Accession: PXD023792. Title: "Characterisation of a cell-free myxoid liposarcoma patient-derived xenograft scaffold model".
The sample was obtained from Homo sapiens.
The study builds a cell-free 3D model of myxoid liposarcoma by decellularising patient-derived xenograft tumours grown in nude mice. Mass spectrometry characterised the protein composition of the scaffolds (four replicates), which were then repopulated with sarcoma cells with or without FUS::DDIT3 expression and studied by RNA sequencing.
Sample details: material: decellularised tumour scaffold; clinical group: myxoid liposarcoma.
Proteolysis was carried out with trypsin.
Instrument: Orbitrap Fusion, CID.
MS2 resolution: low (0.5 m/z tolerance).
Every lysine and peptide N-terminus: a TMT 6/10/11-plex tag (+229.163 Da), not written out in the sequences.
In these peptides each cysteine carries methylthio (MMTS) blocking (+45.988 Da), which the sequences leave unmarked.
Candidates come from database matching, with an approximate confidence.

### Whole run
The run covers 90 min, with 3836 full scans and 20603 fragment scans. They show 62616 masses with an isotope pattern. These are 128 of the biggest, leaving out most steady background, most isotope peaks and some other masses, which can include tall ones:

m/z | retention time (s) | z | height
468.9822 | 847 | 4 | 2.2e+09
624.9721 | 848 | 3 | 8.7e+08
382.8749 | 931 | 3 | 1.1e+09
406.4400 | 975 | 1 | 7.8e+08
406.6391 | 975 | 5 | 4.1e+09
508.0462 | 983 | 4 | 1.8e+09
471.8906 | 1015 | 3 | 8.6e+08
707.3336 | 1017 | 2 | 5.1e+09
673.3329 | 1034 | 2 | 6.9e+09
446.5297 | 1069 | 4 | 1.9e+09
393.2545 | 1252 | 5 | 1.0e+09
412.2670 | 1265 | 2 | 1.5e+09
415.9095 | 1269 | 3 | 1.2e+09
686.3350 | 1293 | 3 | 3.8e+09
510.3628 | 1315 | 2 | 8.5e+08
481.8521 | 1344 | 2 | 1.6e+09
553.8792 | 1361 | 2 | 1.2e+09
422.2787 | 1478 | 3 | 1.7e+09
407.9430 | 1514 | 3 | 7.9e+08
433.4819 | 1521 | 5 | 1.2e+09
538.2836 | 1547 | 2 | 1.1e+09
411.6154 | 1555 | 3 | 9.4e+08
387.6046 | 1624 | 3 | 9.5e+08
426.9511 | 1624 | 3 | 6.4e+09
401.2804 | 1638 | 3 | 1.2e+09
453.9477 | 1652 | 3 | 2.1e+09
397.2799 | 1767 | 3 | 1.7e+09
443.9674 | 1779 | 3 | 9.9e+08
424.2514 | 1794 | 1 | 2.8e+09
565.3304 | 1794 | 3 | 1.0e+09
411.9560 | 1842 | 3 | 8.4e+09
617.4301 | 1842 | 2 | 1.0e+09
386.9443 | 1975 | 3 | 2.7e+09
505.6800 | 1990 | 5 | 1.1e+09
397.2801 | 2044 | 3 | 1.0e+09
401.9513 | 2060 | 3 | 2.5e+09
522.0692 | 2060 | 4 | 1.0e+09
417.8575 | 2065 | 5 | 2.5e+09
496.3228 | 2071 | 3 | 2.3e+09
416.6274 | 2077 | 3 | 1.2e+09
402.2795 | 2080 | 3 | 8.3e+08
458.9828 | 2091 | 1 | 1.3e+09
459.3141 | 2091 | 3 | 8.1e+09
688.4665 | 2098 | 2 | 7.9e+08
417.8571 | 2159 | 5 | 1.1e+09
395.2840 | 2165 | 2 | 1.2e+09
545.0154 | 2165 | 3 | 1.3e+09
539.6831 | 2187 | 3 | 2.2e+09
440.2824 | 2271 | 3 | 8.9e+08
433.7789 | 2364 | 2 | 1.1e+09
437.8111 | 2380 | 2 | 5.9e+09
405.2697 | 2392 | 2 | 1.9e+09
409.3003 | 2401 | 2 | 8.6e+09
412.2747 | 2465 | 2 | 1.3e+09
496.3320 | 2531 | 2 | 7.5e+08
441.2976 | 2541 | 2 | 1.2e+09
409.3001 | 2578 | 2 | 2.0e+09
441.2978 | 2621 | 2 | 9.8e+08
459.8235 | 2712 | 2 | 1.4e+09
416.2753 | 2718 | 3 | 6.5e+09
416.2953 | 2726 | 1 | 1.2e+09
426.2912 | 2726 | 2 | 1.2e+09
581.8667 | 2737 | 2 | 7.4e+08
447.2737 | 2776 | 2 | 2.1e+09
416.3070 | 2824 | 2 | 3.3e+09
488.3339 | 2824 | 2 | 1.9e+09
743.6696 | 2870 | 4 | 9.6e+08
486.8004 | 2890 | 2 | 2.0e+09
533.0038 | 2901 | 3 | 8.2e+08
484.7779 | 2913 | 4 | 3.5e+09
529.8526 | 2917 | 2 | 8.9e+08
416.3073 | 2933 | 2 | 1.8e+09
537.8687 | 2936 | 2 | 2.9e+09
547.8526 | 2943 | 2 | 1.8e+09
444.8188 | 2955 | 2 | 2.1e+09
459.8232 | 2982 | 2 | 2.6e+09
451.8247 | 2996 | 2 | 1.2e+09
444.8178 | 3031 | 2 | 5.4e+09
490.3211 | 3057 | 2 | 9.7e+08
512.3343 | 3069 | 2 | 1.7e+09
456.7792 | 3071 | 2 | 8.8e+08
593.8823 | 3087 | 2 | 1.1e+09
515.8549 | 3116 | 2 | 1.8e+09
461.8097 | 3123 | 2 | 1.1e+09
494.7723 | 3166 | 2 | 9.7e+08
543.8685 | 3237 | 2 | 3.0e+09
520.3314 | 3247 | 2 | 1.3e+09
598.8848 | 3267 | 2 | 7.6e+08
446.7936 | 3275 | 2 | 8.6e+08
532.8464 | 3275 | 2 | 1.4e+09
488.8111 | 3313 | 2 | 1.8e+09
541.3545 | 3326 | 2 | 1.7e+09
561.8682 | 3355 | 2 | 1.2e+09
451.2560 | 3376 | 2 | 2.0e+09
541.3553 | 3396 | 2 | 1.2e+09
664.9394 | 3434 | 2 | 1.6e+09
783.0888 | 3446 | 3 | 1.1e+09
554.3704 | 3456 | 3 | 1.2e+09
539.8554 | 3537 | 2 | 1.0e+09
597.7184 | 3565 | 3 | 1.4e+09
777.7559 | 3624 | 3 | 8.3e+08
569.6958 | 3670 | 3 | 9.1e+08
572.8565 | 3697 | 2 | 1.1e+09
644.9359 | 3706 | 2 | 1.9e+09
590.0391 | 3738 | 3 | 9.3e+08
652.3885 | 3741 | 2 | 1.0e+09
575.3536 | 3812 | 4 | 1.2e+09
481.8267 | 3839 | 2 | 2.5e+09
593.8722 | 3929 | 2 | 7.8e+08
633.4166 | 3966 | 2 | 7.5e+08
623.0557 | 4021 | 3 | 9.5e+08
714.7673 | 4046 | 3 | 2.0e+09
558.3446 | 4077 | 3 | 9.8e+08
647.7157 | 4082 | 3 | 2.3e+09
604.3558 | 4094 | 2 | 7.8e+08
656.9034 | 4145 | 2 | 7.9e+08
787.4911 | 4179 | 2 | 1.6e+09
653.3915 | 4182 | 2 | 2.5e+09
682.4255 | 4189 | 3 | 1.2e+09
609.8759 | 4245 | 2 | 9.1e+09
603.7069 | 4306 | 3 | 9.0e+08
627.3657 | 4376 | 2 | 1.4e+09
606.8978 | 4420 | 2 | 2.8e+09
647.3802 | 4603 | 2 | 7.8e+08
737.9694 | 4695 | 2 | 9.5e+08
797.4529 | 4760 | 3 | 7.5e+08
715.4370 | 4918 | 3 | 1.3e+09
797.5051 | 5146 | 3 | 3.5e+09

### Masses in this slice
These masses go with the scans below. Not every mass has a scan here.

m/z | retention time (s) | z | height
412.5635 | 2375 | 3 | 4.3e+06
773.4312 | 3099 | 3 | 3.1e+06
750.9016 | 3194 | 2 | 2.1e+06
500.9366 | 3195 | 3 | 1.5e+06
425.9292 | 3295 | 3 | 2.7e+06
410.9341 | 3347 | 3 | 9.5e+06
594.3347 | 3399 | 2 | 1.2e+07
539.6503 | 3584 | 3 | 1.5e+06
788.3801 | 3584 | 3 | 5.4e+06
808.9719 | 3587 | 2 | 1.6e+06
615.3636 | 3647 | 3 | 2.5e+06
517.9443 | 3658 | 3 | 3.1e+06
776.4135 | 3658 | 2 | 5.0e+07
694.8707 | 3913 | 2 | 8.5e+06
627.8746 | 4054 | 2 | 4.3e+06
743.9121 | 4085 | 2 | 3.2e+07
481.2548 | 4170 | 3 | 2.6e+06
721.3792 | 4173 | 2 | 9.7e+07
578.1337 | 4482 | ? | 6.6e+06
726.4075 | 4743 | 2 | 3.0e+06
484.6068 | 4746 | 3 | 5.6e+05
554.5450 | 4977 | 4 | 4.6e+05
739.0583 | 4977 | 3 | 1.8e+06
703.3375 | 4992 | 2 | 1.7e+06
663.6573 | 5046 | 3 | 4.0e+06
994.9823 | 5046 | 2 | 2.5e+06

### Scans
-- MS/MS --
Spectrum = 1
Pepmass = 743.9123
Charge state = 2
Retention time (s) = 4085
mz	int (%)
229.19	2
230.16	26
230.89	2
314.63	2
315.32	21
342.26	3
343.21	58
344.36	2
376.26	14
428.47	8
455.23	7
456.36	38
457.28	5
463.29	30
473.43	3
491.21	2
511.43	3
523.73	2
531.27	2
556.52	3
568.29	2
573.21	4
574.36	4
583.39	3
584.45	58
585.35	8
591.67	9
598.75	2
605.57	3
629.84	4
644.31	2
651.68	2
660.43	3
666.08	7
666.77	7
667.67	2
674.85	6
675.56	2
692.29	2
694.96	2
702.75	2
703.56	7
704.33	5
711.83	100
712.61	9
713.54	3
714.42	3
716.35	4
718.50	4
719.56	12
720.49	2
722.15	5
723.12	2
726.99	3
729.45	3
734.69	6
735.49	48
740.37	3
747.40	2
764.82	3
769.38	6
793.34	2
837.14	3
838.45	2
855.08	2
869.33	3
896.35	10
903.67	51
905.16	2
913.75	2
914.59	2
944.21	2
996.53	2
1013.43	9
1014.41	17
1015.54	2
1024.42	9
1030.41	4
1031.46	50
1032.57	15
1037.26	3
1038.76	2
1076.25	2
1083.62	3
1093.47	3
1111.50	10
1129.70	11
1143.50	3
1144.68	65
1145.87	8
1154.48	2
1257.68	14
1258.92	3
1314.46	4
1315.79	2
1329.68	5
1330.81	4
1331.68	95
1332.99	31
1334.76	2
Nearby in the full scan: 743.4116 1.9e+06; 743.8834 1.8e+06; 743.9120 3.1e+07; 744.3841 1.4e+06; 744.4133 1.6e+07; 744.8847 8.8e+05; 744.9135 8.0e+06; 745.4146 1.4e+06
Fragment annotation: {"376.26": "y1+ +K", "463.29": "y2+ +S", "740.37": "y4+ +CQ", "903.67": "y5+ +Y", "1031.46": "y6+ +Q", "1144.68": "y7+ +I", "343.21": "b1+ +L", "456.36": "b2+ +I", "584.45": "b3+ +Q", "747.40": "b4+ +Y", "896.35": "b5+ +C", "1024.42": "b6+ +Q", "1111.50": "b7+ +S", "574.36": "y3-NH3+", "1013.43": "y6-H2O+", "1014.41": "y6-NH3+", "729.45": "b4-H2O+", "1093.47": "b7-H2O+", "315.32": "a1+", "428.47": "a2+", "556.52": "a3+", "996.53": "a6+", "457.28": "b2+ iso1", "585.35": "b3+ iso1", "1015.54": "y6-NH3+ iso1", "1032.57": "y6+ iso1", "1145.87": "y7+ iso1"}
Potential peptides:
  LIQYCQSK (high)

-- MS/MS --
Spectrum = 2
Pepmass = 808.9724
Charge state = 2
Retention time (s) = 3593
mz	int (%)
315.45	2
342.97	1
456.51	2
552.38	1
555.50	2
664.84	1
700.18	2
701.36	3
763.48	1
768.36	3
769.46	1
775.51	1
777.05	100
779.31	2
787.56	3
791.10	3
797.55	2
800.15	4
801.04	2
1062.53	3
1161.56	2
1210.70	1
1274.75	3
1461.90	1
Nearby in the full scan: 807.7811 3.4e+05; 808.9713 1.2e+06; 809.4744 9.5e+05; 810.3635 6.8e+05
Fragment annotation: {"1062.53": "y10+", "1274.75": "y12+ +LV", "800.15": "prec-H2O++"}
Potential peptides:
  ILVNM[Oxidation]AAGQVSIR (fairly high)

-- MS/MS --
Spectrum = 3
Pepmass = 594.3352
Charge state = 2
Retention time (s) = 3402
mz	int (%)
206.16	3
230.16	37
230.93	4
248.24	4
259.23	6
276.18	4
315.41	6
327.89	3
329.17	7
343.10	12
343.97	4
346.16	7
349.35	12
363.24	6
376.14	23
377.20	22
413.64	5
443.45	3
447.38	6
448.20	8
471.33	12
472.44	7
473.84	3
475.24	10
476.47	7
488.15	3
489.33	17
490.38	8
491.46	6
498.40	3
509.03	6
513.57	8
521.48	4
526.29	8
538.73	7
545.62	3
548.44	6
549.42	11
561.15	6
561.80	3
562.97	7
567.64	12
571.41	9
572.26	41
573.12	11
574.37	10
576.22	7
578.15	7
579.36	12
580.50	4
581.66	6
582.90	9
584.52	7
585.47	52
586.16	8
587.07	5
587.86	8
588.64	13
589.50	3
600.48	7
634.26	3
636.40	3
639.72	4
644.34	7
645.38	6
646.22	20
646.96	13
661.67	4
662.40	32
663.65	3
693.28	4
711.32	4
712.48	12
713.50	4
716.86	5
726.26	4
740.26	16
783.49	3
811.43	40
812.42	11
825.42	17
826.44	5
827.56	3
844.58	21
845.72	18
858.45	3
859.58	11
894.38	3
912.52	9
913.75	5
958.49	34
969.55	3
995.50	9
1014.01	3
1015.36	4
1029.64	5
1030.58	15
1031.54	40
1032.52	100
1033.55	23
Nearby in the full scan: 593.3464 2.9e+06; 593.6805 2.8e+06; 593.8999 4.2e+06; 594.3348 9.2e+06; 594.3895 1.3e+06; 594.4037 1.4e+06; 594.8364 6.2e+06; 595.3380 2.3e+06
Fragment annotation: {"276.18": "y2+ +TR", "363.24": "y3+ +S", "526.29": "y4+ +Y", "740.26": "y6+ +TL", "811.43": "y7+ +A", "377.20": "b1+ +F", "448.20": "b2+ +A", "549.42": "b3+ +T", "662.40": "b4+ +L", "825.42": "b5+ +Y", "912.52": "b6+ +S", "346.16": "y3-NH3+", "644.34": "b4-H2O+", "894.38": "b6-H2O+", "995.50": "b7-H2O+", "349.35": "a1+", "585.47": "prec-H2O++", "812.42": "y7+ iso1", "826.44": "b5+ iso1"}
Potential peptides:
  FATLYSTR (high)

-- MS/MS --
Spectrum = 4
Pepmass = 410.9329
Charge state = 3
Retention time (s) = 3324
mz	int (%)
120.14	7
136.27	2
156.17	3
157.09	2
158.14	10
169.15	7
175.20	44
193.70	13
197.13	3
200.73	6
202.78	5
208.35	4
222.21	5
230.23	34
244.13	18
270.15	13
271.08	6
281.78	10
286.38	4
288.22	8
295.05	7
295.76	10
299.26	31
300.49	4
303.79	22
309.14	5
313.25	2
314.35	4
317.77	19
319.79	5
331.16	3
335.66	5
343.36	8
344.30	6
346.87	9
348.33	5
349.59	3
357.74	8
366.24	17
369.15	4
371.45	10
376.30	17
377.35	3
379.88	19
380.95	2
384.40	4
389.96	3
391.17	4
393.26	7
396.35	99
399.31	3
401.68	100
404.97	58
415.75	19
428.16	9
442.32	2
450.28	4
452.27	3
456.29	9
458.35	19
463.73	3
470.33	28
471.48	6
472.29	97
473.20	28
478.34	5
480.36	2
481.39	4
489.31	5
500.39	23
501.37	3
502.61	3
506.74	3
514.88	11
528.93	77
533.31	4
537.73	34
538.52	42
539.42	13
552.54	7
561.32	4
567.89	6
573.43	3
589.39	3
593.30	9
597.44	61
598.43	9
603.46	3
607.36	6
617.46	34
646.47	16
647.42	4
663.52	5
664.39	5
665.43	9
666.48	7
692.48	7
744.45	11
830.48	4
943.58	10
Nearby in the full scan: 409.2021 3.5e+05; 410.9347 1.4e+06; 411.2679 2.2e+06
Fragment annotation: {"175.20": "y1+ +R", "288.22": "y2+ +L", "500.39": "y4+ +VL", "597.44": "y5+ +P", "299.26": "y5++", "744.45": "y6+ +F", "193.70": "b1++ +R", "244.13": "b2++ +T", "317.77": "b3++ +F", "366.24": "b4++ +P", "830.48": "b5+ +V", "415.75": "b5++", "943.58": "b6+ +L", "472.29": "b6++", "528.93": "b7++ +L", "158.14": "y1-NH3+", "270.15": "y2-H2O+", "470.33": "b2-NH3+", "617.46": "b3-NH3+", "404.97": "prec-H2O+++", "120.14": "Imm-F", "471.48": "b2-NH3+ iso1", "501.37": "y4+ iso1", "598.43": "y5+ iso1"}
Potential peptides:
  RTFPVLLR (high)

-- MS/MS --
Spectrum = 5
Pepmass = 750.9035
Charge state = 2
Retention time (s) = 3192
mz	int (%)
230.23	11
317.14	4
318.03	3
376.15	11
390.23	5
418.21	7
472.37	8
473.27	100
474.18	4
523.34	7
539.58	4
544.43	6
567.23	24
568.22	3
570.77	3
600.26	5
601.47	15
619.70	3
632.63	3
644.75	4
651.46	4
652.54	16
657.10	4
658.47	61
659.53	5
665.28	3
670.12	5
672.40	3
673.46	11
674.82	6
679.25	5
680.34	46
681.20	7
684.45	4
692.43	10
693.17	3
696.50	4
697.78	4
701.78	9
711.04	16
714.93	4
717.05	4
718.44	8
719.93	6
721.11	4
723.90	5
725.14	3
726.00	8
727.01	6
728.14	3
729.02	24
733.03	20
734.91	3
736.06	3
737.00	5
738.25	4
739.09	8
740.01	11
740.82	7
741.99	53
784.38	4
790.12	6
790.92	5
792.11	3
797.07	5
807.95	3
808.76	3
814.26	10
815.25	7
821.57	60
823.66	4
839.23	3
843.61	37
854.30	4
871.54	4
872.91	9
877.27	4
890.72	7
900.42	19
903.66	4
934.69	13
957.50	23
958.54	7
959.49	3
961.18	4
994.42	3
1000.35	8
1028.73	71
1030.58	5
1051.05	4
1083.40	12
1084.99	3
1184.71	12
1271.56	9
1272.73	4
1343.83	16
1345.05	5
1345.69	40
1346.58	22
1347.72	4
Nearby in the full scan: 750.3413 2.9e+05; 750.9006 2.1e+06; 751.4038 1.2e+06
Fragment annotation: {"376.15": "y1+ +K", "473.27": "y2+ +P", "544.43": "y3+ +A", "601.47": "y4+ +G", "658.47": "y5+ +G", "821.57": "y6+ +Y", "934.69": "y7+ +I", "1083.40": "y8+ +C", "1184.71": "y9+ +T", "317.14": "b1+ +S", "418.21": "b2+ +T", "567.23": "b3+ +C", "680.34": "b4+ +I", "843.61": "b5+ +Y", "900.42": "b6+ +G", "957.50": "b7+ +G", "1028.73": "b8+ +A", "390.23": "a2+", "652.54": "a4+", "741.99": "prec-H2O++", "474.18": "y2+ iso1", "568.22": "b3+ iso1", "659.53": "y5+ iso1", "681.20": "b4+ iso1", "958.54": "b7+ iso1"}
Potential peptides:
  STCIYGGAPK (high)

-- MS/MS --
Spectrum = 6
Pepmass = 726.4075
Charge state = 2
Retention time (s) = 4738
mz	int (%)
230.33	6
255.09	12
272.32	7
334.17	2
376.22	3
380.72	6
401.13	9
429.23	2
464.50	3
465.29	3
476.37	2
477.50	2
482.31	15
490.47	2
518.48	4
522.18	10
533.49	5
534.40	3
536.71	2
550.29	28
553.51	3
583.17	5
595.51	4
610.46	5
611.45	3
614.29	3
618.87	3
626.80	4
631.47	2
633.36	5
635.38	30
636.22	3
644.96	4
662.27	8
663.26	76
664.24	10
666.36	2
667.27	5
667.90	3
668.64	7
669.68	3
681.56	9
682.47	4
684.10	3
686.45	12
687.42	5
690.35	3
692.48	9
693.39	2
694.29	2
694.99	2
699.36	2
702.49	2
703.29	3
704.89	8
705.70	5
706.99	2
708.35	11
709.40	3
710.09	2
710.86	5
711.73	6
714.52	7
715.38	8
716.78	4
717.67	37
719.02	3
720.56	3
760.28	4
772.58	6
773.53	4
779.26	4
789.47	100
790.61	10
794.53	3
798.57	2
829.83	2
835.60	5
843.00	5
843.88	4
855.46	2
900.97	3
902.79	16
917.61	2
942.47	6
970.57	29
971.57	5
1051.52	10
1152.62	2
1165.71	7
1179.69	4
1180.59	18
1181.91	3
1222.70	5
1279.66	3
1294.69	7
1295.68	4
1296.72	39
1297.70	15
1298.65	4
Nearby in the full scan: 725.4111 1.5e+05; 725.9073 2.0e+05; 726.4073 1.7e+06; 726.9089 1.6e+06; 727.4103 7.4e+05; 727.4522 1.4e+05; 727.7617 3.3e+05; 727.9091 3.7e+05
Fragment annotation: {"272.32": "y2+ +PR", "482.31": "y4+ +PL", "595.51": "y5+ +L", "692.48": "y6+ +P", "789.47": "y7+ +P", "902.79": "y8+ +L", "1051.52": "y9+ +C", "1165.71": "y10+ +N", "401.13": "b2+ +GN", "550.29": "b3+ +C", "663.26": "b4+ +L", "760.28": "b5+ +P", "970.57": "b7+ +PL", "1180.59": "b9+ +PL", "255.09": "y2-NH3+", "465.29": "y4-NH3+", "522.18": "a3+", "635.38": "a4+", "717.67": "prec-H2O++", "664.24": "b4+ iso1", "693.39": "y6+ iso1", "790.61": "y7+ iso1", "971.57": "b7+ iso1"}
Potential peptides:
  GNCLPPLPLPR (high)

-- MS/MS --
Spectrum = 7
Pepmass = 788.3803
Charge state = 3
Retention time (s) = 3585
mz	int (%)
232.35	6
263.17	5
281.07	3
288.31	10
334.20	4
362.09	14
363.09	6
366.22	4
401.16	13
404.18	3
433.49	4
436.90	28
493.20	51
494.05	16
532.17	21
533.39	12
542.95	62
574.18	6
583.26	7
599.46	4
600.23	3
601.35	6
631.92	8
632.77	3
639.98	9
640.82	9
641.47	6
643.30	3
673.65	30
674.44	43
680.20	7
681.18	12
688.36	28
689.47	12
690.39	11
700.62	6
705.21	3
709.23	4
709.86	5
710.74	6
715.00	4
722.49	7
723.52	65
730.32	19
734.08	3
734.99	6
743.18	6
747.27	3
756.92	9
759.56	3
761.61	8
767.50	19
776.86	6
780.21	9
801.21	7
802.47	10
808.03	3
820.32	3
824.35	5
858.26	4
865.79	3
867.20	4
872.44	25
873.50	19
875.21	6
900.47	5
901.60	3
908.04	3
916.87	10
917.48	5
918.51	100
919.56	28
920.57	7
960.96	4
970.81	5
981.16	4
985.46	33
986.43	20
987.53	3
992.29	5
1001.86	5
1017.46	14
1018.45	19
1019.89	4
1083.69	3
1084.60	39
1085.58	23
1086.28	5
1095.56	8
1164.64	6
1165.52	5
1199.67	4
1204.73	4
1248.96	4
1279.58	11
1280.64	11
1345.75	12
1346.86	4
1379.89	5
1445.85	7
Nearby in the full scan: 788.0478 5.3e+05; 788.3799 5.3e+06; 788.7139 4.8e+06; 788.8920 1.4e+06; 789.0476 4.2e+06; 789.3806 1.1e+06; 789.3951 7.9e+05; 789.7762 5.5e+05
Fragment annotation: {"288.31": "y2+ +LR", "532.17": "y4+ +ED", "688.36": "y6+ +GV", "918.51": "y8+ +N[Deamidated]D", "1017.46": "y9+ +V", "1164.64": "y10+ +M[Oxidation]", "1279.58": "y11+ +D", "601.35": "b3+ +DQQ", "730.32": "b4+ +E", "401.16": "b5++ +A", "872.44": "b6+ +A", "436.90": "b6++", "985.46": "b7+ +L", "493.20": "b7++", "1084.60": "b8+ +V", "542.95": "b8++", "1199.67": "b9+ +D", "673.65": "b10++ +M[Oxidation]", "1445.85": "b11+ +V", "723.52": "b11++", "916.87": "b15++", "900.47": "y8-H2O+", "689.47": "y6+ iso1", "901.60": "y8-H2O+ iso1", "919.56": "y8+ iso1", "986.43": "b7+ iso1", "1085.58": "b8+ iso1", "1280.64": "y11+ iso1"}
Potential peptides:
  DQQEAALVDM[Oxidation]VN[Deamidated]DGVEDLR (medium)

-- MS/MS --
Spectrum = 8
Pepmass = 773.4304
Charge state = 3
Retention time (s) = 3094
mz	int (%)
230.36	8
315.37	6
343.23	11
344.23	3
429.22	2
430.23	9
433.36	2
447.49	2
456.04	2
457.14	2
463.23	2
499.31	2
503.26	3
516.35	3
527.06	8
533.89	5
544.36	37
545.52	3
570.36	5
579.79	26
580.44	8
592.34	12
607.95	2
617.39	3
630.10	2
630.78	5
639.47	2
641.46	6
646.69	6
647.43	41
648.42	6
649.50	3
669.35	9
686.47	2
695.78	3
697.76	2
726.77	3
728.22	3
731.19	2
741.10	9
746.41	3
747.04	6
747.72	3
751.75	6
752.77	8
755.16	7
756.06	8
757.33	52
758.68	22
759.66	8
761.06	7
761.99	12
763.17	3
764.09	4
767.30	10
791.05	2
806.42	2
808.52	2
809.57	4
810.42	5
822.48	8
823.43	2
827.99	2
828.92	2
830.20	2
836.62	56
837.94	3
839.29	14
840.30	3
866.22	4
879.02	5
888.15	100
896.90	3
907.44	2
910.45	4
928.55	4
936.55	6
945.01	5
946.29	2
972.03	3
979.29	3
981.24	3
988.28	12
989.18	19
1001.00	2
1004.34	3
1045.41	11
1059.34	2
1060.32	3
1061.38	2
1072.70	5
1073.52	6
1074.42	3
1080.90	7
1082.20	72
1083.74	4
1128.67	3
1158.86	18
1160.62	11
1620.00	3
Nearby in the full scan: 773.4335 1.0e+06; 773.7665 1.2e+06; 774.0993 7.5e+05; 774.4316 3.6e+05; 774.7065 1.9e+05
Fragment annotation: {"647.43": "y4+", "1158.86": "y7+ +PGK", "579.79": "y7++", "791.05": "y11++", "839.29": "y12++ +P", "888.15": "y13++ +P", "592.34": "y13+++", "945.01": "y14++ +N", "988.28": "y15++ +S", "343.23": "b1+ +L", "430.23": "b2+ +S", "544.36": "b3+ +N", "641.46": "b4+ +P", "809.57": "b6+ +PA", "910.45": "b7+ +T", "1160.62": "b9+ +CT", "836.62": "b12++ +PGK", "928.55": "b14++ +PS", "972.03": "b15++ +S", "516.35": "a3+", "545.52": "b3+ iso1", "648.42": "y4+ iso1"}
Potential peptides:
  LSNPPATCTPGKPSSK (high)

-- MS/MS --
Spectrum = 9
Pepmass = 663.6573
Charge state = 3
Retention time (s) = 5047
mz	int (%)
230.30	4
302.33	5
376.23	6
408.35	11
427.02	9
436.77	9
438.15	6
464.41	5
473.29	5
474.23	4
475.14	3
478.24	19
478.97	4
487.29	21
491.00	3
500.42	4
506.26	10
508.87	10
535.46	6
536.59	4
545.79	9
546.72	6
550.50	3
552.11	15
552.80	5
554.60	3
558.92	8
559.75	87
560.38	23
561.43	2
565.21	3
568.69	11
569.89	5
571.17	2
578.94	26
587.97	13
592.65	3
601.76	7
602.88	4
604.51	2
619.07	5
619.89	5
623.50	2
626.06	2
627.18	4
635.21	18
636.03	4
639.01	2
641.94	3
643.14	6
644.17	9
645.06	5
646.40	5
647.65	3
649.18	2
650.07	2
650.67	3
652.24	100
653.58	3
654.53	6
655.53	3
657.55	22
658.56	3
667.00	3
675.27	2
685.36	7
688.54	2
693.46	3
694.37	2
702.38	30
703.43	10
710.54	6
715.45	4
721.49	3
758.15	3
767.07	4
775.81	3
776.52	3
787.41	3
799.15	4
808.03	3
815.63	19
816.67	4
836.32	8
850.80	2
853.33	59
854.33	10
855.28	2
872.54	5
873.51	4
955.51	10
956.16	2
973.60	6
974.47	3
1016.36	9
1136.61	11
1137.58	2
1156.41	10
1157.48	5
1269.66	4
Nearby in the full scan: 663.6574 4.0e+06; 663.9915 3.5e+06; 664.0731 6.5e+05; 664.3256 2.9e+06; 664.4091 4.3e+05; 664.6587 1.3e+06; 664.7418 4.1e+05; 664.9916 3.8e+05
Fragment annotation: {"438.15": "y3+ +CNR", "552.11": "y4+ +N", "853.33": "y6+ +WD", "427.02": "y6++", "1016.36": "y7+ +Y", "508.87": "y7++", "587.97": "y9++ +GT", "644.17": "y10++ +L", "506.26": "b2+ +IY", "702.38": "b4+ +PV", "408.35": "b5++ +L", "872.54": "b6+ +G", "436.77": "b6++", "973.60": "b7+ +T", "487.29": "b7++", "1136.61": "b8+ +Y", "568.69": "b8++", "649.18": "y5-H2O+", "836.32": "y6-NH3+", "1156.41": "y9-H2O+", "635.21": "y10-H2O++", "955.51": "b7-H2O+", "478.24": "a2+ or b7-H2O++", "657.55": "prec-H2O+++", "703.43": "b4+ iso1", "854.33": "y6+ iso1", "974.47": "b7+ iso1", "1137.58": "b8+ iso1", "1157.48": "y9-H2O+ iso1"}
Potential peptides:
  IYPVLGTYWDNCNR (high)

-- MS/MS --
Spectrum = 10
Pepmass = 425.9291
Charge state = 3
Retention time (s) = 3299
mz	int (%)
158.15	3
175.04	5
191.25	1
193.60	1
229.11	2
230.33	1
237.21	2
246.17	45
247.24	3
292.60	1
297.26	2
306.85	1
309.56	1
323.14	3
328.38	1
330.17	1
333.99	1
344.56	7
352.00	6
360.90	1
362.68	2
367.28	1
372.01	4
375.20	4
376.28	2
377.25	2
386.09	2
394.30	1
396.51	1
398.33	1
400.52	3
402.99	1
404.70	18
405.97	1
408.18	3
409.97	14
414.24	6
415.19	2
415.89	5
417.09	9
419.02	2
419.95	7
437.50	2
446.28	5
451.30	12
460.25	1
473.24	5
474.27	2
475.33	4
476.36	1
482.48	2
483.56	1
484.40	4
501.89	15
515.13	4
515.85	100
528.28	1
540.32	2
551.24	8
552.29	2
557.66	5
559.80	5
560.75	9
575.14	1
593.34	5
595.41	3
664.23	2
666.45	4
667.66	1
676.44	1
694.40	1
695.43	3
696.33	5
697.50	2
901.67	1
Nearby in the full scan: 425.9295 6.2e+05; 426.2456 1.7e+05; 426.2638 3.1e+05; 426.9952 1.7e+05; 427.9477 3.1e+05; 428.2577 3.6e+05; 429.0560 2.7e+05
Fragment annotation: {"175.04": "y1+ +R", "246.17": "y2+ +A", "375.20": "y3+ +E", "446.28": "y4+ +A", "593.34": "y5+ +F", "297.26": "y5++", "415.89": "b5++", "451.30": "b6++ +A", "515.85": "b7++ +E", "551.24": "b8++ +A", "158.15": "y1-NH3+", "229.11": "y2-NH3+", "595.41": "b3-NH3+"}
Potential peptides:
  RLLAFAEAR (high)

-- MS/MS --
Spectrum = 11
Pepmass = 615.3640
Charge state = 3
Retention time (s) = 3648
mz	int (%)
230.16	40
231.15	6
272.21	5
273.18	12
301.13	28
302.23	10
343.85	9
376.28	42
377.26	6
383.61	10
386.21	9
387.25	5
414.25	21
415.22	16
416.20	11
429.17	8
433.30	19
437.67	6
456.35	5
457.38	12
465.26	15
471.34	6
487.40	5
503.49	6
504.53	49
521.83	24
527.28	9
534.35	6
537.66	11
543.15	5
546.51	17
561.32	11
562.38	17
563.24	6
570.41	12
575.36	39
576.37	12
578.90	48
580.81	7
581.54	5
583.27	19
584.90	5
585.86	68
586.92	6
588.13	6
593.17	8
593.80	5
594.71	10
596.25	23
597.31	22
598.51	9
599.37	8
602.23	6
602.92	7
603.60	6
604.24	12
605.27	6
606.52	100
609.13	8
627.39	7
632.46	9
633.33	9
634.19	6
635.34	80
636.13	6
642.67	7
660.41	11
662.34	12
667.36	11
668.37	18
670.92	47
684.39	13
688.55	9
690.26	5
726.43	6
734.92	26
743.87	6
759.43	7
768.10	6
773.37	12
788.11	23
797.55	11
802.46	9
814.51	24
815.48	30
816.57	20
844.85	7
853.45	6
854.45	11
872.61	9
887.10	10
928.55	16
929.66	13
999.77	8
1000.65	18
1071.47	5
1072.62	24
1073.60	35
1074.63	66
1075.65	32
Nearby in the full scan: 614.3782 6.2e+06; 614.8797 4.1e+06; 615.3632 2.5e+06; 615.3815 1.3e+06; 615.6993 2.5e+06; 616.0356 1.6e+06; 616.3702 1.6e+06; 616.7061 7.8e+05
Fragment annotation: {"376.28": "y1+ +K", "504.53": "y2+ +Q", "575.36": "y3+ +A", "688.55": "y4+ +L", "802.46": "y5+ +N", "465.26": "b6++", "521.83": "b7++ +L", "578.90": "b8++ +N", "635.34": "b9++ +L", "670.92": "b10++ +A", "734.92": "b11++ +Q", "487.40": "y2-NH3+", "377.26": "y1+ iso1", "576.37": "y3+ iso1"}
Potential peptides:
  SHLQAYLNLAQK (high)

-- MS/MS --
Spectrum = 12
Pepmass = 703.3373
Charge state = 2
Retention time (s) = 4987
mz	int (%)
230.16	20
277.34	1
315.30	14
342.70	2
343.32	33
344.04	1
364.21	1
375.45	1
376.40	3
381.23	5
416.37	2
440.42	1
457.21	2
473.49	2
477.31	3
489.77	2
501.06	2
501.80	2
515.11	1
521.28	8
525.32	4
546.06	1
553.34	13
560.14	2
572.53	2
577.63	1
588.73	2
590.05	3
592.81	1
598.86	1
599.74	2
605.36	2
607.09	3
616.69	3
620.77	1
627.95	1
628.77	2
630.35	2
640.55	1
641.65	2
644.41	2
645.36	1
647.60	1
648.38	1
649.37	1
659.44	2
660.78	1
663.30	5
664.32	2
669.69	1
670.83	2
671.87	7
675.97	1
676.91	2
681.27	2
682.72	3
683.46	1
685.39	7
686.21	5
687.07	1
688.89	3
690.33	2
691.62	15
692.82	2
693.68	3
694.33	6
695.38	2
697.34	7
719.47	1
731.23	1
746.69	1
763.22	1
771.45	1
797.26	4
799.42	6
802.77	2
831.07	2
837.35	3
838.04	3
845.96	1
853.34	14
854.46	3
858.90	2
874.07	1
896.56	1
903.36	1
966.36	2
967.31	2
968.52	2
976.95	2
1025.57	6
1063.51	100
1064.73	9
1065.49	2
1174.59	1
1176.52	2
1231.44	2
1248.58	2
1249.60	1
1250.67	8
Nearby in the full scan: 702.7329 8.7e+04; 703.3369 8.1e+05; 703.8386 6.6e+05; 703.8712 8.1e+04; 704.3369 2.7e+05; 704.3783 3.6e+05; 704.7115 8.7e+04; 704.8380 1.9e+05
Fragment annotation: {"381.23": "y3+ +CGR", "853.34": "y7+", "1063.51": "y9+ +PL", "343.32": "b1+ +L", "553.34": "b3+ +PL", "799.42": "b5+ +PC", "1025.57": "b7+ +PE", "315.30": "a1+", "525.32": "a3+", "694.33": "prec-H2O++", "854.46": "y7+ iso1"}
Potential peptides:
  LPLPCPECGR (high)

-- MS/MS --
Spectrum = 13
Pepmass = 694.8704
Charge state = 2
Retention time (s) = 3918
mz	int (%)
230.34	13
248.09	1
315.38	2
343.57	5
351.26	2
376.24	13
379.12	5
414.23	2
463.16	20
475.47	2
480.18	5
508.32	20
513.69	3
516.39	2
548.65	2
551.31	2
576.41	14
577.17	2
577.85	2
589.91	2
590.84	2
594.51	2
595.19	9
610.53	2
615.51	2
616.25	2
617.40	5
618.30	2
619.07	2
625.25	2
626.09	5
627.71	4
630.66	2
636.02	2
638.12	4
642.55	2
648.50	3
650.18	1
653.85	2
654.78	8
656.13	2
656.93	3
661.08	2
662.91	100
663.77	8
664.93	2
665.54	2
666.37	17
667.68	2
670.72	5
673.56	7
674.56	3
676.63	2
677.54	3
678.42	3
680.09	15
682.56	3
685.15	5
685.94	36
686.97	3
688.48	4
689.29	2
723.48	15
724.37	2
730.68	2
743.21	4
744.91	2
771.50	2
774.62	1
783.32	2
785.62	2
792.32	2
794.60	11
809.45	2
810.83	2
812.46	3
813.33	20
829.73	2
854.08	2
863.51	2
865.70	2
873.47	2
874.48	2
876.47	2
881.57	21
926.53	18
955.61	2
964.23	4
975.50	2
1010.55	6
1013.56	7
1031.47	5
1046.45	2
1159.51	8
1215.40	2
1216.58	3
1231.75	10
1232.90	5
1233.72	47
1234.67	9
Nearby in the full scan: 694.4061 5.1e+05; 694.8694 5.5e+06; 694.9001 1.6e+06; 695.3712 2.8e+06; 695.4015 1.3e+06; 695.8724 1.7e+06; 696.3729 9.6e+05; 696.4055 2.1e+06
Fragment annotation: {"376.24": "y1+ +K", "463.16": "y2+ +S", "576.41": "y3+ +L", "723.48": "y4+ +F", "794.60": "y5+ +A", "881.57": "y6+ +S", "1010.55": "y7+ +E", "379.12": "b1+ +C", "508.32": "b2+ +E", "595.19": "b3+ +S", "666.37": "b4+ +A", "813.33": "b5+ +F", "926.53": "b6+ +L", "1013.56": "b7+ +S", "863.51": "y6-H2O+", "480.18": "a2+", "685.94": "prec-H2O++", "724.37": "y4+ iso1"}
Potential peptides:
  CESAFLSK (high)

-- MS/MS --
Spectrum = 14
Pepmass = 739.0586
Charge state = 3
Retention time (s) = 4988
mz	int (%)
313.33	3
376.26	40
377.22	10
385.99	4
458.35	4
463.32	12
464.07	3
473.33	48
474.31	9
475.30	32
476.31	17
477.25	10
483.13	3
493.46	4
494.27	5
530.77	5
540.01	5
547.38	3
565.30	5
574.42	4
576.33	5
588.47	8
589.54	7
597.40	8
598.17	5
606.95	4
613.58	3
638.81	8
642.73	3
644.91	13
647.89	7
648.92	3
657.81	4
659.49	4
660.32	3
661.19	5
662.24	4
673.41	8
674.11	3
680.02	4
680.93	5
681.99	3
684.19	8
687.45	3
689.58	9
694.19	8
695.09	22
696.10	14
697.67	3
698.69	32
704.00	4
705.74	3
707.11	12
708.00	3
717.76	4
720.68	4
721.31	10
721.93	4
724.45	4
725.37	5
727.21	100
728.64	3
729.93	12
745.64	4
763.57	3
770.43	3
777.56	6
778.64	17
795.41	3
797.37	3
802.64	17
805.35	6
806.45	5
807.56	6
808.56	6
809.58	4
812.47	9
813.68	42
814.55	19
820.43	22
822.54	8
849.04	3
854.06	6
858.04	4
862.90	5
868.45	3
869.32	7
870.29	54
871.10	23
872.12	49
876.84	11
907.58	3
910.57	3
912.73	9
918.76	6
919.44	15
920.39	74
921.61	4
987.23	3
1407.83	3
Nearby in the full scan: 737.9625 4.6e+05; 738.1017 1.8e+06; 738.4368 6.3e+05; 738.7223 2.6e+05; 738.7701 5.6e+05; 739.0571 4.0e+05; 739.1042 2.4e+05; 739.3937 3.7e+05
Fragment annotation: {"376.26": "y1+ +K", "473.33": "y2+ +P", "687.45": "y4+ +DV", "802.64": "y5+ +D", "777.56": "y12++", "872.12": "b14++", "920.39": "b15++ +P", "698.69": "b11-H2O++", "813.68": "b13-H2O++", "377.22": "y1+ iso1", "474.31": "y2+ iso1"}
Potential peptides:
  VCALYIM[Oxidation]AGTVDDVPK (fairly high)

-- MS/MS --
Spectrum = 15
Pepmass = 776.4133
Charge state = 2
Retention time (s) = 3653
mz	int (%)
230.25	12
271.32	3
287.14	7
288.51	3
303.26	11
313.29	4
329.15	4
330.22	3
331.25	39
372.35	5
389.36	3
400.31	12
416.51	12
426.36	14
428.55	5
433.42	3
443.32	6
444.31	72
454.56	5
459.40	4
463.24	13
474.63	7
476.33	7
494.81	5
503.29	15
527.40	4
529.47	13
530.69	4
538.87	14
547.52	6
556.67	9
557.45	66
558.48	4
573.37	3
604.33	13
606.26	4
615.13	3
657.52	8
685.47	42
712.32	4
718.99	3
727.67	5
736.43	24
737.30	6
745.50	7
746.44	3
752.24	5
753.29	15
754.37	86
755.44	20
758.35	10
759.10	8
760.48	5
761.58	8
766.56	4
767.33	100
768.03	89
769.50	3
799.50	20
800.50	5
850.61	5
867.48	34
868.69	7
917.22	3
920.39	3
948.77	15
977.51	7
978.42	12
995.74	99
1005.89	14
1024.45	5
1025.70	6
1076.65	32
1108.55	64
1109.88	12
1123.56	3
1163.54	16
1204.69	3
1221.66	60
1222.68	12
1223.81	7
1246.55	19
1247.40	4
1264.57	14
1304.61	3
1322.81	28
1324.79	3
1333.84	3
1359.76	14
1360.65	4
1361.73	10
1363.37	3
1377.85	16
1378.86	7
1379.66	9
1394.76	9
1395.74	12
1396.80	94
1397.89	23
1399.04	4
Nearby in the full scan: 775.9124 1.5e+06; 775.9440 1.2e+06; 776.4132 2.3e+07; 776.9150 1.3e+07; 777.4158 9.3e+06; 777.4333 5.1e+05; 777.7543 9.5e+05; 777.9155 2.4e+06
Fragment annotation: {"389.36": "y3+ +TIR", "476.33": "y4+ +S", "604.33": "y6+ +GA", "753.29": "y7+ +C", "867.48": "y8+ +N", "1108.55": "y10+ +IQ", "1221.66": "y11+ +L", "331.25": "b1+ +T", "444.31": "b2+ +L", "557.45": "b3+ +I", "685.47": "b4+ +Q", "799.50": "b5+ +N", "1076.65": "b8+ +CGA", "1163.54": "b9+ +S", "1264.57": "b10+ +T", "1377.85": "b11+ +I", "372.35": "y3-NH3+", "736.43": "y7-NH3+", "978.42": "y9-NH3+", "1204.69": "y11-NH3+", "426.36": "b2-H2O+", "1359.76": "b11-H2O+", "303.26": "a1+", "529.47": "a3+", "657.52": "a4+", "767.33": "prec-H2O++", "558.48": "b3+ iso1", "737.30": "y7-NH3+ iso1", "800.50": "b5+ iso1", "1222.68": "y11+ iso1", "1378.86": "b11+ iso1"}
Potential peptides:
  TLIQNCGASTIR (high)

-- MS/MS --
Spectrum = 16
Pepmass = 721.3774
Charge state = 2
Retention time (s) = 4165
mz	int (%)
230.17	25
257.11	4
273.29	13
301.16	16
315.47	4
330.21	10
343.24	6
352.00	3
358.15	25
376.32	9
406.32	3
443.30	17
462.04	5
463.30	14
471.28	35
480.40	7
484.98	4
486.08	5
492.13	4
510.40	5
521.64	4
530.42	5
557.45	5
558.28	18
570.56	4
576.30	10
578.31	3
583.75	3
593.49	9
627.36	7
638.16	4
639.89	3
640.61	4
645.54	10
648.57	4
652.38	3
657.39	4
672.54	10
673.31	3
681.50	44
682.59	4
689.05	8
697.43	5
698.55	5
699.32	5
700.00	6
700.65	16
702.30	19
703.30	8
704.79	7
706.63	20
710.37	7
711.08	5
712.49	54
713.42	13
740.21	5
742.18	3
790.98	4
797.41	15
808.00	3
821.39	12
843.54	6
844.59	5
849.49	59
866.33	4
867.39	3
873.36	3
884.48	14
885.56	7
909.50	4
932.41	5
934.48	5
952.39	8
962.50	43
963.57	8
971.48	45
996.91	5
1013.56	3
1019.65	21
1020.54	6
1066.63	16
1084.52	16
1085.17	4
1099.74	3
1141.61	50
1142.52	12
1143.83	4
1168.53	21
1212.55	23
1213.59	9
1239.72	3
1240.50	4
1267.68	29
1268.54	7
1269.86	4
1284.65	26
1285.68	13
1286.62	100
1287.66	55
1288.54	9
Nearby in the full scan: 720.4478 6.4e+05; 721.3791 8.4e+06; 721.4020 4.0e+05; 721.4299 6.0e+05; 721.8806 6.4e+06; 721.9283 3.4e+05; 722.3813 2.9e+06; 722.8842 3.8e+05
Fragment annotation: {"797.41": "y7+", "884.48": "y8+ +S", "971.48": "y9+ +S", "1084.52": "y10+ +L", "1141.61": "y11+ +G", "301.16": "b1+ +A", "358.15": "b2+ +G", "471.28": "b3+ +L", "558.28": "b4+ +S", "645.54": "b5+ +S", "702.30": "b6+ +G", "849.49": "b7+ +F", "962.50": "b8+ +I", "1019.65": "b9+ +G", "1168.53": "b10+ +C", "1267.68": "b11+ +V", "257.11": "y2-NH3+", "576.30": "y5-NH3+", "866.33": "y8-H2O+", "627.36": "b5-H2O+", "273.29": "a1+", "330.21": "a2+", "443.30": "a3+", "530.42": "a4+", "712.49": "prec-H2O++", "703.30": "b6+ iso1", "885.56": "y8+ iso1", "963.57": "b8+ iso1", "1020.54": "b9+ iso1", "1142.52": "y11+ iso1", "1268.54": "b11+ iso1"}
Potential peptides:
  AGLSSGFIGCVR (high)

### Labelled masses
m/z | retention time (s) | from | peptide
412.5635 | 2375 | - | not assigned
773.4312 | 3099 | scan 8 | LSNPPATCTPGKPSSK
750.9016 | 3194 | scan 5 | STCIYGGAPK
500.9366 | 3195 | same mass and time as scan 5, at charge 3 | STCIYGGAPK
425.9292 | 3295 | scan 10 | RLLAFAEAR
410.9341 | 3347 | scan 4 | RTFPVLLR
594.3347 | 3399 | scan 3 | FATLYSTR
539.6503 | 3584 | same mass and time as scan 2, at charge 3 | ILVNM[Oxidation]AAGQVSIR
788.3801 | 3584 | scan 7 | DQQEAALVDM[Oxidation]VN[Deamidated]DGVEDLR (uncertain)
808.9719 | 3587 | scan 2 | ILVNM[Oxidation]AAGQVSIR
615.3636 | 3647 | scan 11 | SHLQAYLNLAQK
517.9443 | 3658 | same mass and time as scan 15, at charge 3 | TLIQNCGASTIR
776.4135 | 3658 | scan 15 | TLIQNCGASTIR
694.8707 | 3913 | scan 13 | CESAFLSK
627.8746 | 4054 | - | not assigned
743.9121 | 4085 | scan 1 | LIQYCQSK
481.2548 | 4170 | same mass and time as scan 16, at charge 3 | AGLSSGFIGCVR
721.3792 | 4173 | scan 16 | AGLSSGFIGCVR
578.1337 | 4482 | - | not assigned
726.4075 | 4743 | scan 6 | GNCLPPLPLPR
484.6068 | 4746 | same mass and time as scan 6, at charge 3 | GNCLPPLPLPR
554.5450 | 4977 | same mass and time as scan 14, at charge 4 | VCALYIM[Oxidation]AGTVDDVPK
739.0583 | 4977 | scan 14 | VCALYIM[Oxidation]AGTVDDVPK
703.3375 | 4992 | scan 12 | LPLPCPECGR
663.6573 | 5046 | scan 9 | IYPVLGTYWDNCNR
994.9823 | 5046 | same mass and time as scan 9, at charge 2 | IYPVLGTYWDNCNR